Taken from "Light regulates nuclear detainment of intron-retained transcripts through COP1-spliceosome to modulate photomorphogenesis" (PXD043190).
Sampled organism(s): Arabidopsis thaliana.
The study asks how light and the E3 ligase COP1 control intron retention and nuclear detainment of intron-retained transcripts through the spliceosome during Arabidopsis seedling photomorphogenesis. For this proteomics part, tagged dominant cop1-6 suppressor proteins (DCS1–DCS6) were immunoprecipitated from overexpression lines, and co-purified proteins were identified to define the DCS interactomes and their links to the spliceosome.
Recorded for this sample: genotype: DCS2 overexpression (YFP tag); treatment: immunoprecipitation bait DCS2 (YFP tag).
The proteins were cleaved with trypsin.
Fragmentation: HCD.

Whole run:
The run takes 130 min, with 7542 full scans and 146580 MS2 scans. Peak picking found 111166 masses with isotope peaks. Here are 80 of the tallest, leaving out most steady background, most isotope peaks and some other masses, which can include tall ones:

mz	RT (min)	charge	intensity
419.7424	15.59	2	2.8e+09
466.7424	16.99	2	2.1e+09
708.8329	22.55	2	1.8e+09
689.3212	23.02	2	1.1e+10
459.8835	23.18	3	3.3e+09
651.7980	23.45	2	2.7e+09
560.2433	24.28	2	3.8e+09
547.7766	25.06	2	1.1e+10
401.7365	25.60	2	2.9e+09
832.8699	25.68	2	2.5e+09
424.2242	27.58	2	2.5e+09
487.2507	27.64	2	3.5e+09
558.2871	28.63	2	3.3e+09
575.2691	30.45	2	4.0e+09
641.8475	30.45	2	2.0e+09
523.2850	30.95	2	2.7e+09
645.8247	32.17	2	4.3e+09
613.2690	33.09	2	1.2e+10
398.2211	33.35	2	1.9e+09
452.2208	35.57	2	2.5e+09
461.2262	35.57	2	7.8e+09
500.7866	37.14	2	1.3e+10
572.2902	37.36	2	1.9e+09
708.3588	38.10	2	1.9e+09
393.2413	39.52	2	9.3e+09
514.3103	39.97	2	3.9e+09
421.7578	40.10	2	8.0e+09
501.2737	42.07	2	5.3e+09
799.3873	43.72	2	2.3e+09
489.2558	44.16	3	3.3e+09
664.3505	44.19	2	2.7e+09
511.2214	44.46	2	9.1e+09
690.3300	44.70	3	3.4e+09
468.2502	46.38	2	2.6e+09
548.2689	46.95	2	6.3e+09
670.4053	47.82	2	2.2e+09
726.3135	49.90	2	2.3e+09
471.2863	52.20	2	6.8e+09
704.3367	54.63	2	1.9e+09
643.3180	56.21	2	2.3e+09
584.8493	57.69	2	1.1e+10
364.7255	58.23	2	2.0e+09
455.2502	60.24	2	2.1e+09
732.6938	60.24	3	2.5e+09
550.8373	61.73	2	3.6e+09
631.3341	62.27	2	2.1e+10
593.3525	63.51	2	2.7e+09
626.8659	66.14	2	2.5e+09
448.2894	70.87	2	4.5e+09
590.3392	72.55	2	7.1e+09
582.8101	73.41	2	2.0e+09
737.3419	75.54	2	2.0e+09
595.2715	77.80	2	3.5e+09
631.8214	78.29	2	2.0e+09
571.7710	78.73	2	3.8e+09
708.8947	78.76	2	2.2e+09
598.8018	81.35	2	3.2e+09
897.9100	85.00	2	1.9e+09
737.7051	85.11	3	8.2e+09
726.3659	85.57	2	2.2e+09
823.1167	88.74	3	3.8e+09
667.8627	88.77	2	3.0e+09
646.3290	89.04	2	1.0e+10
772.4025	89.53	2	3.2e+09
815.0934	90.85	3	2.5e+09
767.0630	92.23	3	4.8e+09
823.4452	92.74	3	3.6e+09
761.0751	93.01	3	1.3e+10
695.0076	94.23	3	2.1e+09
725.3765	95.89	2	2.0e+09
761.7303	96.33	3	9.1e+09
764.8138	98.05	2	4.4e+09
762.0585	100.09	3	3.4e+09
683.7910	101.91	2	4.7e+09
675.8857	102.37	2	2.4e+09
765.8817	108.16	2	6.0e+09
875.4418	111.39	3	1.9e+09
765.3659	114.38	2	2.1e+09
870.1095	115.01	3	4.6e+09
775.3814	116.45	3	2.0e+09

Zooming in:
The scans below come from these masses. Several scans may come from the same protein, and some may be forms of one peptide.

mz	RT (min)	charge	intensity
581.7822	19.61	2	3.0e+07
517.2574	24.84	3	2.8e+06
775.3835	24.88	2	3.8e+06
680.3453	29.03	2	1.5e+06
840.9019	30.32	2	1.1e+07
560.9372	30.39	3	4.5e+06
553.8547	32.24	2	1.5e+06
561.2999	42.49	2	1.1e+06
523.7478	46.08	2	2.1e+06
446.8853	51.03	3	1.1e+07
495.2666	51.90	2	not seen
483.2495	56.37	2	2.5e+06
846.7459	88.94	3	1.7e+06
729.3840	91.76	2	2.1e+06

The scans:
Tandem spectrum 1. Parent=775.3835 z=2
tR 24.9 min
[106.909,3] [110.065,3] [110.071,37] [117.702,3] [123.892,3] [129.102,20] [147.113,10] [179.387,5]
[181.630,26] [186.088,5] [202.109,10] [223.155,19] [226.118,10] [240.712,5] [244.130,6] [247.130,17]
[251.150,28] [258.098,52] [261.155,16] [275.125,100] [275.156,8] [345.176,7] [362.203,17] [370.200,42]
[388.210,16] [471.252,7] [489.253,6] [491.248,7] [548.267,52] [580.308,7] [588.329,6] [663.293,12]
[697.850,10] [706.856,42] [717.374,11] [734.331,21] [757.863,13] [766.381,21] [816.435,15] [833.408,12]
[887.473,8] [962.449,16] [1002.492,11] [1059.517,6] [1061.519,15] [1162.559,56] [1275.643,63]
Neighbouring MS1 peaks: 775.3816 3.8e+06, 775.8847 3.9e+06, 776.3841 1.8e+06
First choice: HHLTVEVADGETNK [high, 99%]
Protein: Cysteine proteinase inhibitor 1 (CYS1, Q945Q1)
Marked peaks: 110.071: imm. H, 129.102: y(1)-18, 147.113: y(1), 223.155: internal HL-28, 244.130: y(2)-17, 247.130: a(2), 251.150: internal HL, 261.155: y(2), 275.125: b(2), 345.176: y(3)-17, 362.203: y(3), 370.200: b(3)-18, 388.210: b(3), 471.252: b(4)-18, 489.253: b(4), 491.248: y(4), 548.267: y(5), 588.329: b(5), 663.293: y(6), 697.850: y(13)-18^2, 706.856: y(13)^2, 717.374: b(6), 734.331: y(7), 766.381: precursor-18^2, 816.435: b(7), 833.408: y(8), 887.473: b(8), 962.449: y(9), 1002.492: b(9), 1059.517: b(10), 1061.519: y(10), 1162.559: y(11), 1275.643: y(12)

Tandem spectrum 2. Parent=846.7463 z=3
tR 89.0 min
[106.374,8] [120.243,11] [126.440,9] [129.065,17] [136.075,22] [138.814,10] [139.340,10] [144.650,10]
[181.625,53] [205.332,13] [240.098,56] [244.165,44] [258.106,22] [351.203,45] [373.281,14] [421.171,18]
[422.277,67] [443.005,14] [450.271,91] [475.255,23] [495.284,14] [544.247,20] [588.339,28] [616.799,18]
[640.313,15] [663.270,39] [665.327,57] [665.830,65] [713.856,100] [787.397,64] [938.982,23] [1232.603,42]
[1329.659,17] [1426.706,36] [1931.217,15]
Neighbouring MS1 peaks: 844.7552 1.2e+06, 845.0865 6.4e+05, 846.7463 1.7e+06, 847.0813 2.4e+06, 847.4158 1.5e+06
First choice: (ac)-SQYNQPPVGVPPPQGYPPEGYPK [fairly high, 90%]
Protein: Cysteine-rich and transmembrane domain-containing protein WIH2 (WIH2, Q8S8M0)
Marked peaks: 136.075: imm. Y, 240.098: b(2)-18, 244.165: y(2), 258.106: b(2), 351.203: internal PPVG, 421.171: b(3), 450.271: internal PPVGV, 616.799: y(11)^2, 663.270: b(5), 665.327: y(12)^2, 665.830: y(12)^2+i, 713.856: y(13)^2, 787.397: y(7), 1232.603: y(11), 1329.659: y(12), 1426.706: y(13)

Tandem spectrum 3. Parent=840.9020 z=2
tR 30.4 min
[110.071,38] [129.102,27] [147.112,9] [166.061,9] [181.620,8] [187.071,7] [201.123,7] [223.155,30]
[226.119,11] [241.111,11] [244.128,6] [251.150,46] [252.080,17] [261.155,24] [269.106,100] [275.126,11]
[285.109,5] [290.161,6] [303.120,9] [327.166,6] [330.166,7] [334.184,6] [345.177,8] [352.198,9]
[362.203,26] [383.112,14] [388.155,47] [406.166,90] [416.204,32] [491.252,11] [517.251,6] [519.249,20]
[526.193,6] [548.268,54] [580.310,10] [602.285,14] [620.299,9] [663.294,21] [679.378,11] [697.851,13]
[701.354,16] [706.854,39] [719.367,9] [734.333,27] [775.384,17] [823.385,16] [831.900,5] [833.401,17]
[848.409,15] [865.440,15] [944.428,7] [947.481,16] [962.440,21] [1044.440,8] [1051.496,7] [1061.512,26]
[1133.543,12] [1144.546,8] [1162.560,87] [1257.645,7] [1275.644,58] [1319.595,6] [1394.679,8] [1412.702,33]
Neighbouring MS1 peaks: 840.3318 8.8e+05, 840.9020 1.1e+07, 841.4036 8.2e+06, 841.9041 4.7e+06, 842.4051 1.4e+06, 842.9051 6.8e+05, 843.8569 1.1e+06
Relative to scan 1, this peptide measures about 131.04 Da heavier. The peaks in common include scan 1's y(6), y(7), y(8), y(9), y(10), y(11), y(12) and y(13)^2. Moved by the same mass: scan 1's b(2) to 406.166 (b(3) here), b(3) to 519.249 (b(4) here), b(4) to 620.299 (b(5) here), b(5) to 719.367 (b(6) here), b(6) to 848.409 (b(7) here).
First choice: MHHLTVEVADGETNK [high, 99%]
Protein: Cysteine proteinase inhibitor 1 (CYS1, Q945Q1)
Marked peaks: 110.071: imm. H, 129.102: y(1)-18, 147.112: y(1), 187.071: internal AD, 201.123: internal TV, 223.155: internal HL-28, 241.111: a(2), 244.128: y(2)-17, 251.150: internal HL, 261.155: y(2), 269.106: b(2), 275.126: internal HH, 330.166: internal TVE, 345.177: y(3)-17, 352.198: internal HLT, 362.203: y(3), 388.155: b(3)-18, 406.166: b(3), 491.252: a(4), 519.249: b(4), 548.268: y(5), 602.285: b(5)-18, 620.299: b(5), 663.294: y(6), 697.851: y(13)-18^2, 701.354: b(6)-18, 706.854: y(13)^2, 719.367: b(6), 734.333: y(7), 775.384: y(14)^2, 831.900: precursor-18^2, 833.401: y(8), 848.409: b(7), 944.428: y(9)-18, 947.481: b(8), 962.440: y(9), 1061.512: y(10), 1133.543: b(10), 1144.546: y(11)-18, 1162.560: y(11), 1275.644: y(12), 1319.595: b(12), 1394.679: y(13)-18, 1412.702: y(13)

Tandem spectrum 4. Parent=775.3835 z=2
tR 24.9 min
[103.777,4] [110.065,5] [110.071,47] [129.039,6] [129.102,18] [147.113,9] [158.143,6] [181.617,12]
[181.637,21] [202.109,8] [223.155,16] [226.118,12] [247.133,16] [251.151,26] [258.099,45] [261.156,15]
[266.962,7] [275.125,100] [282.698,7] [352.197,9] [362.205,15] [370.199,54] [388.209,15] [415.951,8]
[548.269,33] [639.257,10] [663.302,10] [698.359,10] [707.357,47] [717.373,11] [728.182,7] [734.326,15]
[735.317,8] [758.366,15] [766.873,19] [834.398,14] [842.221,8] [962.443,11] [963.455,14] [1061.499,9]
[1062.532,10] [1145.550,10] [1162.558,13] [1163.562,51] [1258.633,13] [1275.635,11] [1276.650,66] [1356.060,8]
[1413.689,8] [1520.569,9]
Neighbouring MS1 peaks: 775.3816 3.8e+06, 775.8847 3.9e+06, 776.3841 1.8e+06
Same precursor as scan 1 and at about the same time. Shared peaks include scan 1's y(3), y(5), y(6), y(7), y(9), y(10), y(11) and y(12).
First choice: HHLTVEVADGETNK [high, 99%]
Protein: Cysteine proteinase inhibitor 1 (CYS1, Q945Q1)
Marked peaks: 110.071: imm. H, 129.102: y(1)-18, 147.113: y(1), 223.155: internal HL-28, 247.133: a(2), 251.151: internal HL, 261.156: y(2), 275.125: b(2), 352.197: internal HLT, 362.205: y(3), 370.199: b(3)-18, 388.209: b(3), 548.269: y(5), 663.302: y(6), 717.373: b(6), 734.326: y(7), 766.873: precursor-17^2, 962.443: y(9), 1061.499: y(10), 1145.550: y(11)-17, 1162.558: y(11), 1258.633: y(12)-17, 1275.635: y(12)

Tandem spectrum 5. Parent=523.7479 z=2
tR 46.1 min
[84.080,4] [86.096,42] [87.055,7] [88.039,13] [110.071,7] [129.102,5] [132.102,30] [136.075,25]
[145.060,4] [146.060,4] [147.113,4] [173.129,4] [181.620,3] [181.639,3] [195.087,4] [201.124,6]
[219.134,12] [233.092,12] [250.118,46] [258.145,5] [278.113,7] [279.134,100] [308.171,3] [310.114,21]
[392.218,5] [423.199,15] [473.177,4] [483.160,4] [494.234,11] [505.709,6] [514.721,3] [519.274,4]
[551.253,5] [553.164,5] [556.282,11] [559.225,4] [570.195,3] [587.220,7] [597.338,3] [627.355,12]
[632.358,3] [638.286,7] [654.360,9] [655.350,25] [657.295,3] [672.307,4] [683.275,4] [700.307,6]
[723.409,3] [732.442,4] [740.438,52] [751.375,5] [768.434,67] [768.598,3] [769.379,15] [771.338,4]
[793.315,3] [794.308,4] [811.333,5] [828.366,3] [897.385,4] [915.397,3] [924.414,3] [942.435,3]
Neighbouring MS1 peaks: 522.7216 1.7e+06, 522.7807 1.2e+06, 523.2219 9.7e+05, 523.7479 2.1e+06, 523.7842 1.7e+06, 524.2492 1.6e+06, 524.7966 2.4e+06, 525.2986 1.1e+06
First choice: NYDGHIAGSL [high, 99%]
Protein: Dual specificity phosphatase Cdc25 (CDC25, Q8GY31)
Marked peaks: 86.096: imm. L/I, 87.055: a(1), 88.039: imm. D, 110.071: imm. H, 132.102: y(1), 136.075: imm. Y, 201.124: y(2)-18, 219.134: y(2), 250.118: a(2), 258.145: y(3)-18, 278.113: b(2), 308.171: internal GHI, 310.114: internal DGH, 423.199: internal DGHI, 473.177: internal YDGH, 559.225: a(5), 570.195: b(5)-17, 587.220: b(5), 597.338: y(6), 654.360: y(7), 672.307: a(6), 683.275: b(6)-17, 700.307: b(6), 751.375: y(8)-18, 769.379: y(8), 771.338: b(7), 811.333: b(8)-17, 828.366: b(8), 897.385: b(9)-18, 915.397: b(9)

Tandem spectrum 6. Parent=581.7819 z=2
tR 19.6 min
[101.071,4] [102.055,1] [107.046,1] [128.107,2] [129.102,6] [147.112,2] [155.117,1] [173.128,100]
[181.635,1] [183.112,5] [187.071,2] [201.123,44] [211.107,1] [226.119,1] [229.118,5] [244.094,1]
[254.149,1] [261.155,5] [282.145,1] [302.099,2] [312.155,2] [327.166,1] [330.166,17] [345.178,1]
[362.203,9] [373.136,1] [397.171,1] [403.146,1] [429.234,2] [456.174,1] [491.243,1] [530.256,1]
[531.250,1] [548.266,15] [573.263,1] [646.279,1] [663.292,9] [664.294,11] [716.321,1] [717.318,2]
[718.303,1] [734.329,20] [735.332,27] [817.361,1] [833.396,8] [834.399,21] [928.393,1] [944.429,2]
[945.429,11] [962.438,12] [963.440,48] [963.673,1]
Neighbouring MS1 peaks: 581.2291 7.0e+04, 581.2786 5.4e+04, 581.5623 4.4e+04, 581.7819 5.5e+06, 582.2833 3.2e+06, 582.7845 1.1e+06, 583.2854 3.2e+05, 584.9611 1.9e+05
Relative to scan 1, this peptide measures about 387.20 Da lighter. Recurring here: that scan's y(2), y(3), y(4), y(5), y(6), y(7), y(8) and y(9). Moved by the same mass: scan 1's b(5) to 201.123 (b(2) here), b(6) to 330.166 (b(3) here), b(7) to 429.234 (b(4) here).
First choice: TVEVADGETNK [high, 99%]
Protein: Cysteine proteinase inhibitor 1 (CYS1, Q945Q1)
Marked peaks: 102.055: imm. E, 129.102: y(1)-18, 147.112: y(1), 173.128: a(2), 183.112: b(2)-18, 187.071: internal AD, 201.123: b(2), 211.107: internal VE-18, 229.118: internal VE, 244.094: internal ADG, 261.155: y(2), 302.099: internal DGE, 312.155: b(3)-18, 330.166: b(3), 345.178: y(3)-17, 362.203: y(3), 373.136: internal ADGE, 403.146: internal DGET, 429.234: b(4), 491.243: y(4), 530.256: y(5)-18, 531.250: y(10)^2, 548.266: y(5), 573.263: precursor-17^2, 663.292: y(6), 716.321: y(7)-18, 734.329: y(7), 833.396: y(8), 944.429: y(9)-18, 962.438: y(9)

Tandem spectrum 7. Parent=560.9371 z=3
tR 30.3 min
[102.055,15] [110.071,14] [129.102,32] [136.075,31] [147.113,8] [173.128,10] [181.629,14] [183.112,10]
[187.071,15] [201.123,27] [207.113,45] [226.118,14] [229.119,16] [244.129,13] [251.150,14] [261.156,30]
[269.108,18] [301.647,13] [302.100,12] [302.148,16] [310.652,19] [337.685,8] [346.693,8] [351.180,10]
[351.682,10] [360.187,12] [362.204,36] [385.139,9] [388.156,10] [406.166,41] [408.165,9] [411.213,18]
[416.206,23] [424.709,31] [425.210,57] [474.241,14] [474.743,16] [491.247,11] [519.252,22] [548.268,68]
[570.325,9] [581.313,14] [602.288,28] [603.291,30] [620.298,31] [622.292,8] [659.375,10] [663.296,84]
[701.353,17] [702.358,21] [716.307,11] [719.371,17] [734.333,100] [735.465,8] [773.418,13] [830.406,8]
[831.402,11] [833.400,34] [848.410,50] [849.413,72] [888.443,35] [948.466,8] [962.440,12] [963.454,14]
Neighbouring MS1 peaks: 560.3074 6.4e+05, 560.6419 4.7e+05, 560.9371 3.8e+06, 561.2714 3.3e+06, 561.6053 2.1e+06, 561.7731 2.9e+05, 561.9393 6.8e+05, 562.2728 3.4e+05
Same neutral mass as scan 3, in a different charge state and at about the same time. The peaks in common include that scan's y(1), y(2), y(3), y(5), y(6), y(7), y(8) and y(9).
First choice: MHHLTVEVADGETNK [high, 99%]
Protein: Cysteine proteinase inhibitor 1 (CYS1, Q945Q1)
Marked peaks: 102.055: imm. E, 110.071: imm. H, 129.102: y(1)-18, 147.113: y(1), 173.128: internal TV-28, 183.112: internal TV-18, 187.071: internal AD, 201.123: internal TV, 229.119: internal VE, 244.129: y(2)-17, 251.150: internal HL, 261.156: y(2), 269.108: b(2), 301.647: b(5)-18^2, 302.100: internal DGE, 310.652: b(5)^2, 351.180: b(6)-18^2, 360.187: b(6)^2, 362.204: y(3), 388.156: b(3)-18, 406.166: b(3), 424.709: b(7)^2, 474.241: b(8)^2, 474.743: b(8)^2+i, 491.247: y(4), 519.252: b(4), 548.268: y(5), 602.288: b(5)-18, 620.298: b(5), 663.296: y(6), 701.353: b(6)-18, 719.371: b(6), 734.333: y(7), 830.406: b(7)-18, 833.400: y(8), 848.410: b(7), 962.440: y(9)

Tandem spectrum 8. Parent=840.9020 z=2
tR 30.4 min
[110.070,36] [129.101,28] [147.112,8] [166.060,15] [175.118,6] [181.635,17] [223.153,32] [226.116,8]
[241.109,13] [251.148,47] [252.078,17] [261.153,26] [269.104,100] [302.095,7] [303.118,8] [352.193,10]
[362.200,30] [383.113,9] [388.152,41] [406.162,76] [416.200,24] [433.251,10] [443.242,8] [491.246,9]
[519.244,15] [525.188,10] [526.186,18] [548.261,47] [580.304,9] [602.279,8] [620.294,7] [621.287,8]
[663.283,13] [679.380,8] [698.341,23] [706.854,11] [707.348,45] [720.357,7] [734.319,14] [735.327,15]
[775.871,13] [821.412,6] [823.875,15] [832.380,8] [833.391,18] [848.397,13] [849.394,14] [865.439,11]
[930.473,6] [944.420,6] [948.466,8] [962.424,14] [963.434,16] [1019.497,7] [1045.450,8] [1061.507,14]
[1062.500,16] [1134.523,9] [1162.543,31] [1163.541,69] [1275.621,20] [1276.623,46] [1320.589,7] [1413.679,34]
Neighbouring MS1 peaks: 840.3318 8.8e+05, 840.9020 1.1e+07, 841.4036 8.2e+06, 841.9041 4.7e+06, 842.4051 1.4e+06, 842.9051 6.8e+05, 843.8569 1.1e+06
The same precursor as scan 3 and at about the same time. Recurring here: scan 3's y(6), y(7), y(8), y(9), y(10), y(11), y(12) and y(13)^2.
First choice: MHHLTVEVADGETNK [high, 99%]
Protein: Cysteine proteinase inhibitor 1 (CYS1, Q945Q1)
Marked peaks: 110.070: imm. H, 129.101: y(1)-18, 147.112: y(1), 223.153: internal HL-28, 241.109: a(2), 251.148: internal HL, 261.153: y(2), 269.104: b(2), 302.095: internal DGE, 352.193: internal HLT, 362.200: y(3), 388.152: b(3)-18, 406.162: b(3), 491.246: y(4), 519.244: b(4), 548.261: y(5), 602.279: b(5)-18, 620.294: b(5), 663.283: y(6), 698.341: y(13)-17^2, 706.854: y(13)^2, 734.319: y(7), 832.380: precursor-17^2, 833.391: y(8), 848.397: b(7), 944.420: y(9)-18, 962.424: y(9), 963.434: y(9)+i, 1061.507: y(10), 1162.543: y(11), 1275.621: y(12)

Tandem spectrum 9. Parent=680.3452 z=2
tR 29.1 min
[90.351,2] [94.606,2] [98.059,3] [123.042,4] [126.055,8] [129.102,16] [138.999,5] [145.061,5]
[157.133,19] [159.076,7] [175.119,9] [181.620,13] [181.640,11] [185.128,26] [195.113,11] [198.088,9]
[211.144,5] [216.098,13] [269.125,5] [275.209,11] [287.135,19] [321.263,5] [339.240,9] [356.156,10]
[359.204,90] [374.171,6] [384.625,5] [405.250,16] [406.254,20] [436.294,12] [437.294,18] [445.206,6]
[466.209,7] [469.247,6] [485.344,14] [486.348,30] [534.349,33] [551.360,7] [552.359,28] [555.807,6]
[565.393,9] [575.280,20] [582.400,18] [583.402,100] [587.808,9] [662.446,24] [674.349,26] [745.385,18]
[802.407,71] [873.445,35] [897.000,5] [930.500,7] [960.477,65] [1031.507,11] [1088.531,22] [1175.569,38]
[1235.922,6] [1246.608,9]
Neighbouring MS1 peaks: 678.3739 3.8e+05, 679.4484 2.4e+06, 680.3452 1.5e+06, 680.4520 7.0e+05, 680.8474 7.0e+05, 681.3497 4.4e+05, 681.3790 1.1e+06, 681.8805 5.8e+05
First choice: IASGASAGAVTDPSR [high, 99%]
Protein: hypothetical protein (AT9943_LOCUS4850, A0A7G2E748)
Marked peaks: 145.061: internal SG, 157.133: a(2), 159.076: internal AS, 175.119: y(1), 185.128: b(2), 198.088: internal ASG-18, 216.098: internal ASG, 287.135: internal ASGA, 359.204: y(3), 469.247: b(6)-18, 575.280: y(5), 674.349: y(6), 745.385: y(7), 802.407: y(8), 873.445: y(9), 960.477: y(10), 1031.507: y(11), 1088.531: y(12), 1175.569: y(13), 1246.608: y(14)

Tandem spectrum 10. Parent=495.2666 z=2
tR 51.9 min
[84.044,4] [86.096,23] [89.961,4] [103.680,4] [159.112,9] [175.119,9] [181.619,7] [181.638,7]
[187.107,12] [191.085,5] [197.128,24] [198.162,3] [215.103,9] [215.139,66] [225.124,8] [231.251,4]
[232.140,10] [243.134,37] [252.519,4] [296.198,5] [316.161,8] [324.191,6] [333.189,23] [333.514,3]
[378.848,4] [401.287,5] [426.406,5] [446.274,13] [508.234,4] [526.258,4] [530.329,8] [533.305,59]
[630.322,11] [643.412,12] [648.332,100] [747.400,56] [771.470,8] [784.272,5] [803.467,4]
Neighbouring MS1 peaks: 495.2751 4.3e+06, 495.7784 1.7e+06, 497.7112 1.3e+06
First choice: ELVDSITGR [high, 99%]
Protein: peptidyl-tRNA hydrolase (At4g32900, F4JV77)
Marked peaks: 84.044: imm. E-18, 86.096: imm. L/I, 175.119: y(1), 187.107: internal VD-28, 215.103: internal VD, 215.139: a(2), 225.124: b(2)-18, 232.140: y(2), 243.134: b(2), 316.161: y(3)-17, 324.191: b(3)-18, 333.189: y(3), 446.274: y(4), 533.305: y(5), 630.322: y(6)-18, 648.332: y(6), 747.400: y(7)

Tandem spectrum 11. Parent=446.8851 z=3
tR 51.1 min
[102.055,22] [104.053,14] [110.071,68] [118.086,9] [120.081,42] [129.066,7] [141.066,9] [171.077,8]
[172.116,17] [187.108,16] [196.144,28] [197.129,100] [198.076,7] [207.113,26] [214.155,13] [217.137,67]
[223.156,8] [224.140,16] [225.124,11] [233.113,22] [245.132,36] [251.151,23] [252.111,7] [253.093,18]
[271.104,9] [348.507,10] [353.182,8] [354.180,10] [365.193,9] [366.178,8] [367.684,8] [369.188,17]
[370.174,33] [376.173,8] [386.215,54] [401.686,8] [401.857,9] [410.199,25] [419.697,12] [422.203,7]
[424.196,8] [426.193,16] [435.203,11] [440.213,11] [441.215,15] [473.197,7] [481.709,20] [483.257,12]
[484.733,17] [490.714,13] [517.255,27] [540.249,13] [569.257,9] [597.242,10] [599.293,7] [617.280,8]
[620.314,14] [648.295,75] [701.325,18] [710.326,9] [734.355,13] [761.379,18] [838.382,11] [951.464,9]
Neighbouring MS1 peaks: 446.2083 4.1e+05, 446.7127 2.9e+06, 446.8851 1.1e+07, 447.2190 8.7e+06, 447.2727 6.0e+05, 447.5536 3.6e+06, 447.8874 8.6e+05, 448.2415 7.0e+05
First choice: QLESFNHLHDV [high, 99%]
Protein: Cysteine proteinase inhibitor 1 (CYS1, Q945Q1)
Marked peaks: 102.055: imm. E, 110.071: imm. H, 118.086: y(1), 120.081: imm. F, 214.155: a(2), 224.140: b(2)-18, 225.124: b(2)-17, 233.113: y(2), 353.182: b(3)-18, 365.193: internal NHL, 366.178: internal LHD, 367.684: y(6)^2, 370.174: y(3), 419.697: b(7)-18^2, 440.213: b(4)-18, 441.215: y(7)^2, 483.257: y(4), 484.733: y(8)^2, 540.249: y(9)-18^2, 620.314: y(5), 701.325: b(6)-18, 734.355: y(6), 838.382: b(7)-18, 951.464: b(8)-18
Probably co-isolated: MLMMPGGR, charge 2, m/z 446.71; its peaks: 245.132: b(2), 376.173: b(3), 386.215: y(4), 517.255: y(5), 648.295: y(6), 761.379: y(7)

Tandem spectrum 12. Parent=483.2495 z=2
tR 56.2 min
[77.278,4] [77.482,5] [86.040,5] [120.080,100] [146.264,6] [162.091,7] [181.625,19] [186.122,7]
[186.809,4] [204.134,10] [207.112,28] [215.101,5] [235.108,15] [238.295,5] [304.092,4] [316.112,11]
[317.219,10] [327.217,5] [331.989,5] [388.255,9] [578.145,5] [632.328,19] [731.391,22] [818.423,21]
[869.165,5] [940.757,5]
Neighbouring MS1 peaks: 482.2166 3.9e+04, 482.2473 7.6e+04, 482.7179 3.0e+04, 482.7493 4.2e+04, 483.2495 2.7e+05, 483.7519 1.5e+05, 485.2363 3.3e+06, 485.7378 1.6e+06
First choice: FSVDEAIGK [high, 99%]
Protein: CRAL-TRIO domain-containing protein (Q9FML7)
Marked peaks: 120.080: imm. F, 186.122: y(2)-18, 204.134: y(2), 207.112: a(2), 215.101: internal VD, 235.108: b(2), 316.112: internal DEA, 317.219: y(3), 388.255: y(4), 632.328: y(6), 731.391: y(7), 818.423: y(8)

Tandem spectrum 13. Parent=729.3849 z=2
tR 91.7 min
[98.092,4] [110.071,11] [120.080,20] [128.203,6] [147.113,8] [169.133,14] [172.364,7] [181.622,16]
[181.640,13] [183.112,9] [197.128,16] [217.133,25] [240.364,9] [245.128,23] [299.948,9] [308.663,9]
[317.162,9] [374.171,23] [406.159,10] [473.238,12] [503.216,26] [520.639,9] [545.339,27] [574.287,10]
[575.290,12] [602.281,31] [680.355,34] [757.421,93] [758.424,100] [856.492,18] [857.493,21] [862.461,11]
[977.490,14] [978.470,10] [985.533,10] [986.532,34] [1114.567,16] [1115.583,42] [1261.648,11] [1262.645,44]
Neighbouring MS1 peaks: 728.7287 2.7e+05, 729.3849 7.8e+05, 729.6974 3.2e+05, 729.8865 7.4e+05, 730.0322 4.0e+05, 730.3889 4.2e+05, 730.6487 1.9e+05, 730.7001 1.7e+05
First choice: VPFEEVPDLVASR [high, 99%]
Protein: hypothetical protein (AT9943_LOCUS4850, A0A7G2E748)
Marked peaks: 120.080: imm. F, 169.133: a(2), 197.128: b(2), 245.128: y(2)-17, 374.171: internal PFE, 406.159: internal FEE, 473.238: b(4), 503.216: internal PFEE, 545.339: y(5), 574.287: a(5), 602.281: b(5), 757.421: y(7), 856.492: y(8), 985.533: y(9), 1114.567: y(10), 1261.648: y(11)

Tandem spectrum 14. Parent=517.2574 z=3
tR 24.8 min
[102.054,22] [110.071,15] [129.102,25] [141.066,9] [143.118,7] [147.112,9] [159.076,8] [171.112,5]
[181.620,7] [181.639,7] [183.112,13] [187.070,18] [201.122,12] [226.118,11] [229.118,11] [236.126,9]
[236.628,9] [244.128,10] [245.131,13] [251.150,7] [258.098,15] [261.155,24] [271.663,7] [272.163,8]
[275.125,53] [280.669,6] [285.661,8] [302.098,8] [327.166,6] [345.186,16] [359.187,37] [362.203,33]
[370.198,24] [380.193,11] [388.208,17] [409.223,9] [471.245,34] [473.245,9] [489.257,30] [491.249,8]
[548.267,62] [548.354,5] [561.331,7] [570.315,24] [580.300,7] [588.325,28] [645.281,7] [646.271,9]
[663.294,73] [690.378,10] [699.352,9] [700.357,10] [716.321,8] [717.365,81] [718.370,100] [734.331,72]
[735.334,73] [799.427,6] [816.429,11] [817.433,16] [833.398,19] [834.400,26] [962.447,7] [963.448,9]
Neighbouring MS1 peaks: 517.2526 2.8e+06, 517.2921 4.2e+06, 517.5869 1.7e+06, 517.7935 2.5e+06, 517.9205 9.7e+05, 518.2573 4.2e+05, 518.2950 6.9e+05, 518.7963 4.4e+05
Same neutral mass as scan 1, at another charge and at about the same time. Recurring here: scan 1's y(2), y(3), y(4), y(5), y(6), y(7), y(8) and y(9).
First choice: HHLTVEVADGETNK [high, 99%]
Protein: Cysteine proteinase inhibitor 1 (CYS1, Q945Q1)
Marked peaks: 102.054: imm. E, 110.071: imm. H, 129.102: y(1)-18, 143.118: internal VA-28, 147.112: y(1), 159.076: internal AD-28, 171.112: internal VA, 183.112: internal TV-18, 187.070: internal AD, 201.122: internal TV, 229.118: internal VE, 236.126: b(4)-18^2, 244.128: y(2)-17, 245.131: b(4)^2, 251.150: internal HL, 261.155: y(2), 275.125: b(2), 285.661: b(5)-18^2, 302.098: internal DGE, 359.187: b(6)^2, 362.203: y(3), 370.198: b(3)-18, 388.208: b(3), 471.245: b(4)-18, 489.257: b(4), 491.249: y(4), 548.267: y(5), 570.315: b(5)-18, 588.325: b(5), 645.281: y(6)-18, 646.271: y(6)-17, 663.294: y(6), 699.352: b(6)-18, 716.321: y(7)-18, 717.365: b(6), 734.331: y(7), 816.429: b(7), 833.398: y(8), 962.447: y(9)

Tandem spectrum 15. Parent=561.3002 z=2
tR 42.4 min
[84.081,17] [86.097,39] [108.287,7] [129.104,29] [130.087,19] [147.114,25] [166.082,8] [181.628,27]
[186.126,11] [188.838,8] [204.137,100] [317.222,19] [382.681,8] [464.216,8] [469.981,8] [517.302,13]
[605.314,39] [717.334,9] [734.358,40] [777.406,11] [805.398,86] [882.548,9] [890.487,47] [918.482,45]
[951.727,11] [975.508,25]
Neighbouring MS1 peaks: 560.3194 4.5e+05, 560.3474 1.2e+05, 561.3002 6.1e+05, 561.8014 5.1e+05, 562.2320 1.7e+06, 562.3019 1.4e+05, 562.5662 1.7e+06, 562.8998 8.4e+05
First choice: RFSVDEAIGK [high, 99%]
Protein: CRAL-TRIO domain-containing protein (Q9FML7)
Marked peaks: 84.081: imm. K-17, 86.097: imm. L/I, 129.104: y(1)-18, 130.087: y(1)-17, 147.114: y(1), 186.126: y(2)-18, 204.137: y(2), 317.222: y(3), 517.302: y(5), 605.314: b(5), 717.334: b(6)-17, 734.358: b(6), 777.406: a(7), 805.398: b(7), 890.487: a(8), 918.482: b(8), 975.508: b(9)

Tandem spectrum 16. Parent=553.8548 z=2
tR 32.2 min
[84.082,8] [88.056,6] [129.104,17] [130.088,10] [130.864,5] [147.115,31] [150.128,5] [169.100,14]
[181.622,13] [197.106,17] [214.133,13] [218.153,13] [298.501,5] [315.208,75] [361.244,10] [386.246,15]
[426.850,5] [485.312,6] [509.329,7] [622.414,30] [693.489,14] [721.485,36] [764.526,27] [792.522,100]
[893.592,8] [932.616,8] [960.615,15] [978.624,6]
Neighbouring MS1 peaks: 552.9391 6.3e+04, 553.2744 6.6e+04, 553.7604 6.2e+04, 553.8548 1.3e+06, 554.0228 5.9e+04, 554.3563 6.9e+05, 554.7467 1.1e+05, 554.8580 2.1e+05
First choice: GRPVVIVAPAK [high, 99%]
Protein: CRAL-TRIO domain-containing protein (Q9FML7)
Marked peaks: 84.082: imm. K-17, 129.104: y(1)-18, 130.088: y(1)-17, 147.115: y(1), 169.100: internal AP, 197.106: b(2)-17, 214.133: b(2), 218.153: y(2), 315.208: y(3), 361.244: b(7)^2, 386.246: y(4), 485.312: y(5), 509.329: b(5), 622.414: b(6), 693.489: a(7), 721.485: b(7), 764.526: a(8), 792.522: b(8), 893.592: y(9), 932.616: a(10), 960.615: b(10)

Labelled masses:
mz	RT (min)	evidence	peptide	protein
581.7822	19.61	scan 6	TVEVADGETNK	CYS1
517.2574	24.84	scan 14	HHLTVEVADGETNK	CYS1
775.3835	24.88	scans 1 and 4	HHLTVEVADGETNK	CYS1
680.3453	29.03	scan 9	IASGASAGAVTDPSR	hypothetical protein (A0A7G2E748)
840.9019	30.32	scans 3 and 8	MHHLTVEVADGETNK	CYS1
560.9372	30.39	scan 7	MHHLTVEVADGETNK	CYS1
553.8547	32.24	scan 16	GRPVVIVAPAK	CRAL-TRIO domain-containing protein (Q9FML7)
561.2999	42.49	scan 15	RFSVDEAIGK	CRAL-TRIO domain-containing protein (Q9FML7)
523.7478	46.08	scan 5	NYDGHIAGSL	CDC25
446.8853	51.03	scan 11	QLESFNHLHDV	CYS1
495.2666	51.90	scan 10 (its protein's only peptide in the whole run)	ELVDSITGR	peptidyl-tRNA hydrolase (F4JV77) (rests on one peptide)
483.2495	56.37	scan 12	FSVDEAIGK	CRAL-TRIO domain-containing protein (Q9FML7)
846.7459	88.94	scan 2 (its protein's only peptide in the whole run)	(ac)-SQYNQPPVGVPPPQGYPPEGYPK	WIH2 (rests on one peptide)
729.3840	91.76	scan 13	VPFEEVPDLVASR	hypothetical protein (A0A7G2E748)

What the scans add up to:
- Scans 1, 3, 4, 6, 7, 8, 11 and 14: 4 peptides of Cysteine proteinase inhibitor 1 (CYS1, Q945Q1). These scans cover residues 61-75 and 91-101 of its 101 residues.
- Scans 9 and 13: 2 peptides of hypothetical protein (AT9943_LOCUS4850, A0A7G2E748). These scans cover residues 176-188 and 1135-1149 of its 1450 residues.
- Scans 12, 15 and 16: 3 peptides of CRAL-TRIO domain-containing protein (Q9FML7). These scans cover residues 48-57 and 137-147 of its 268 residues.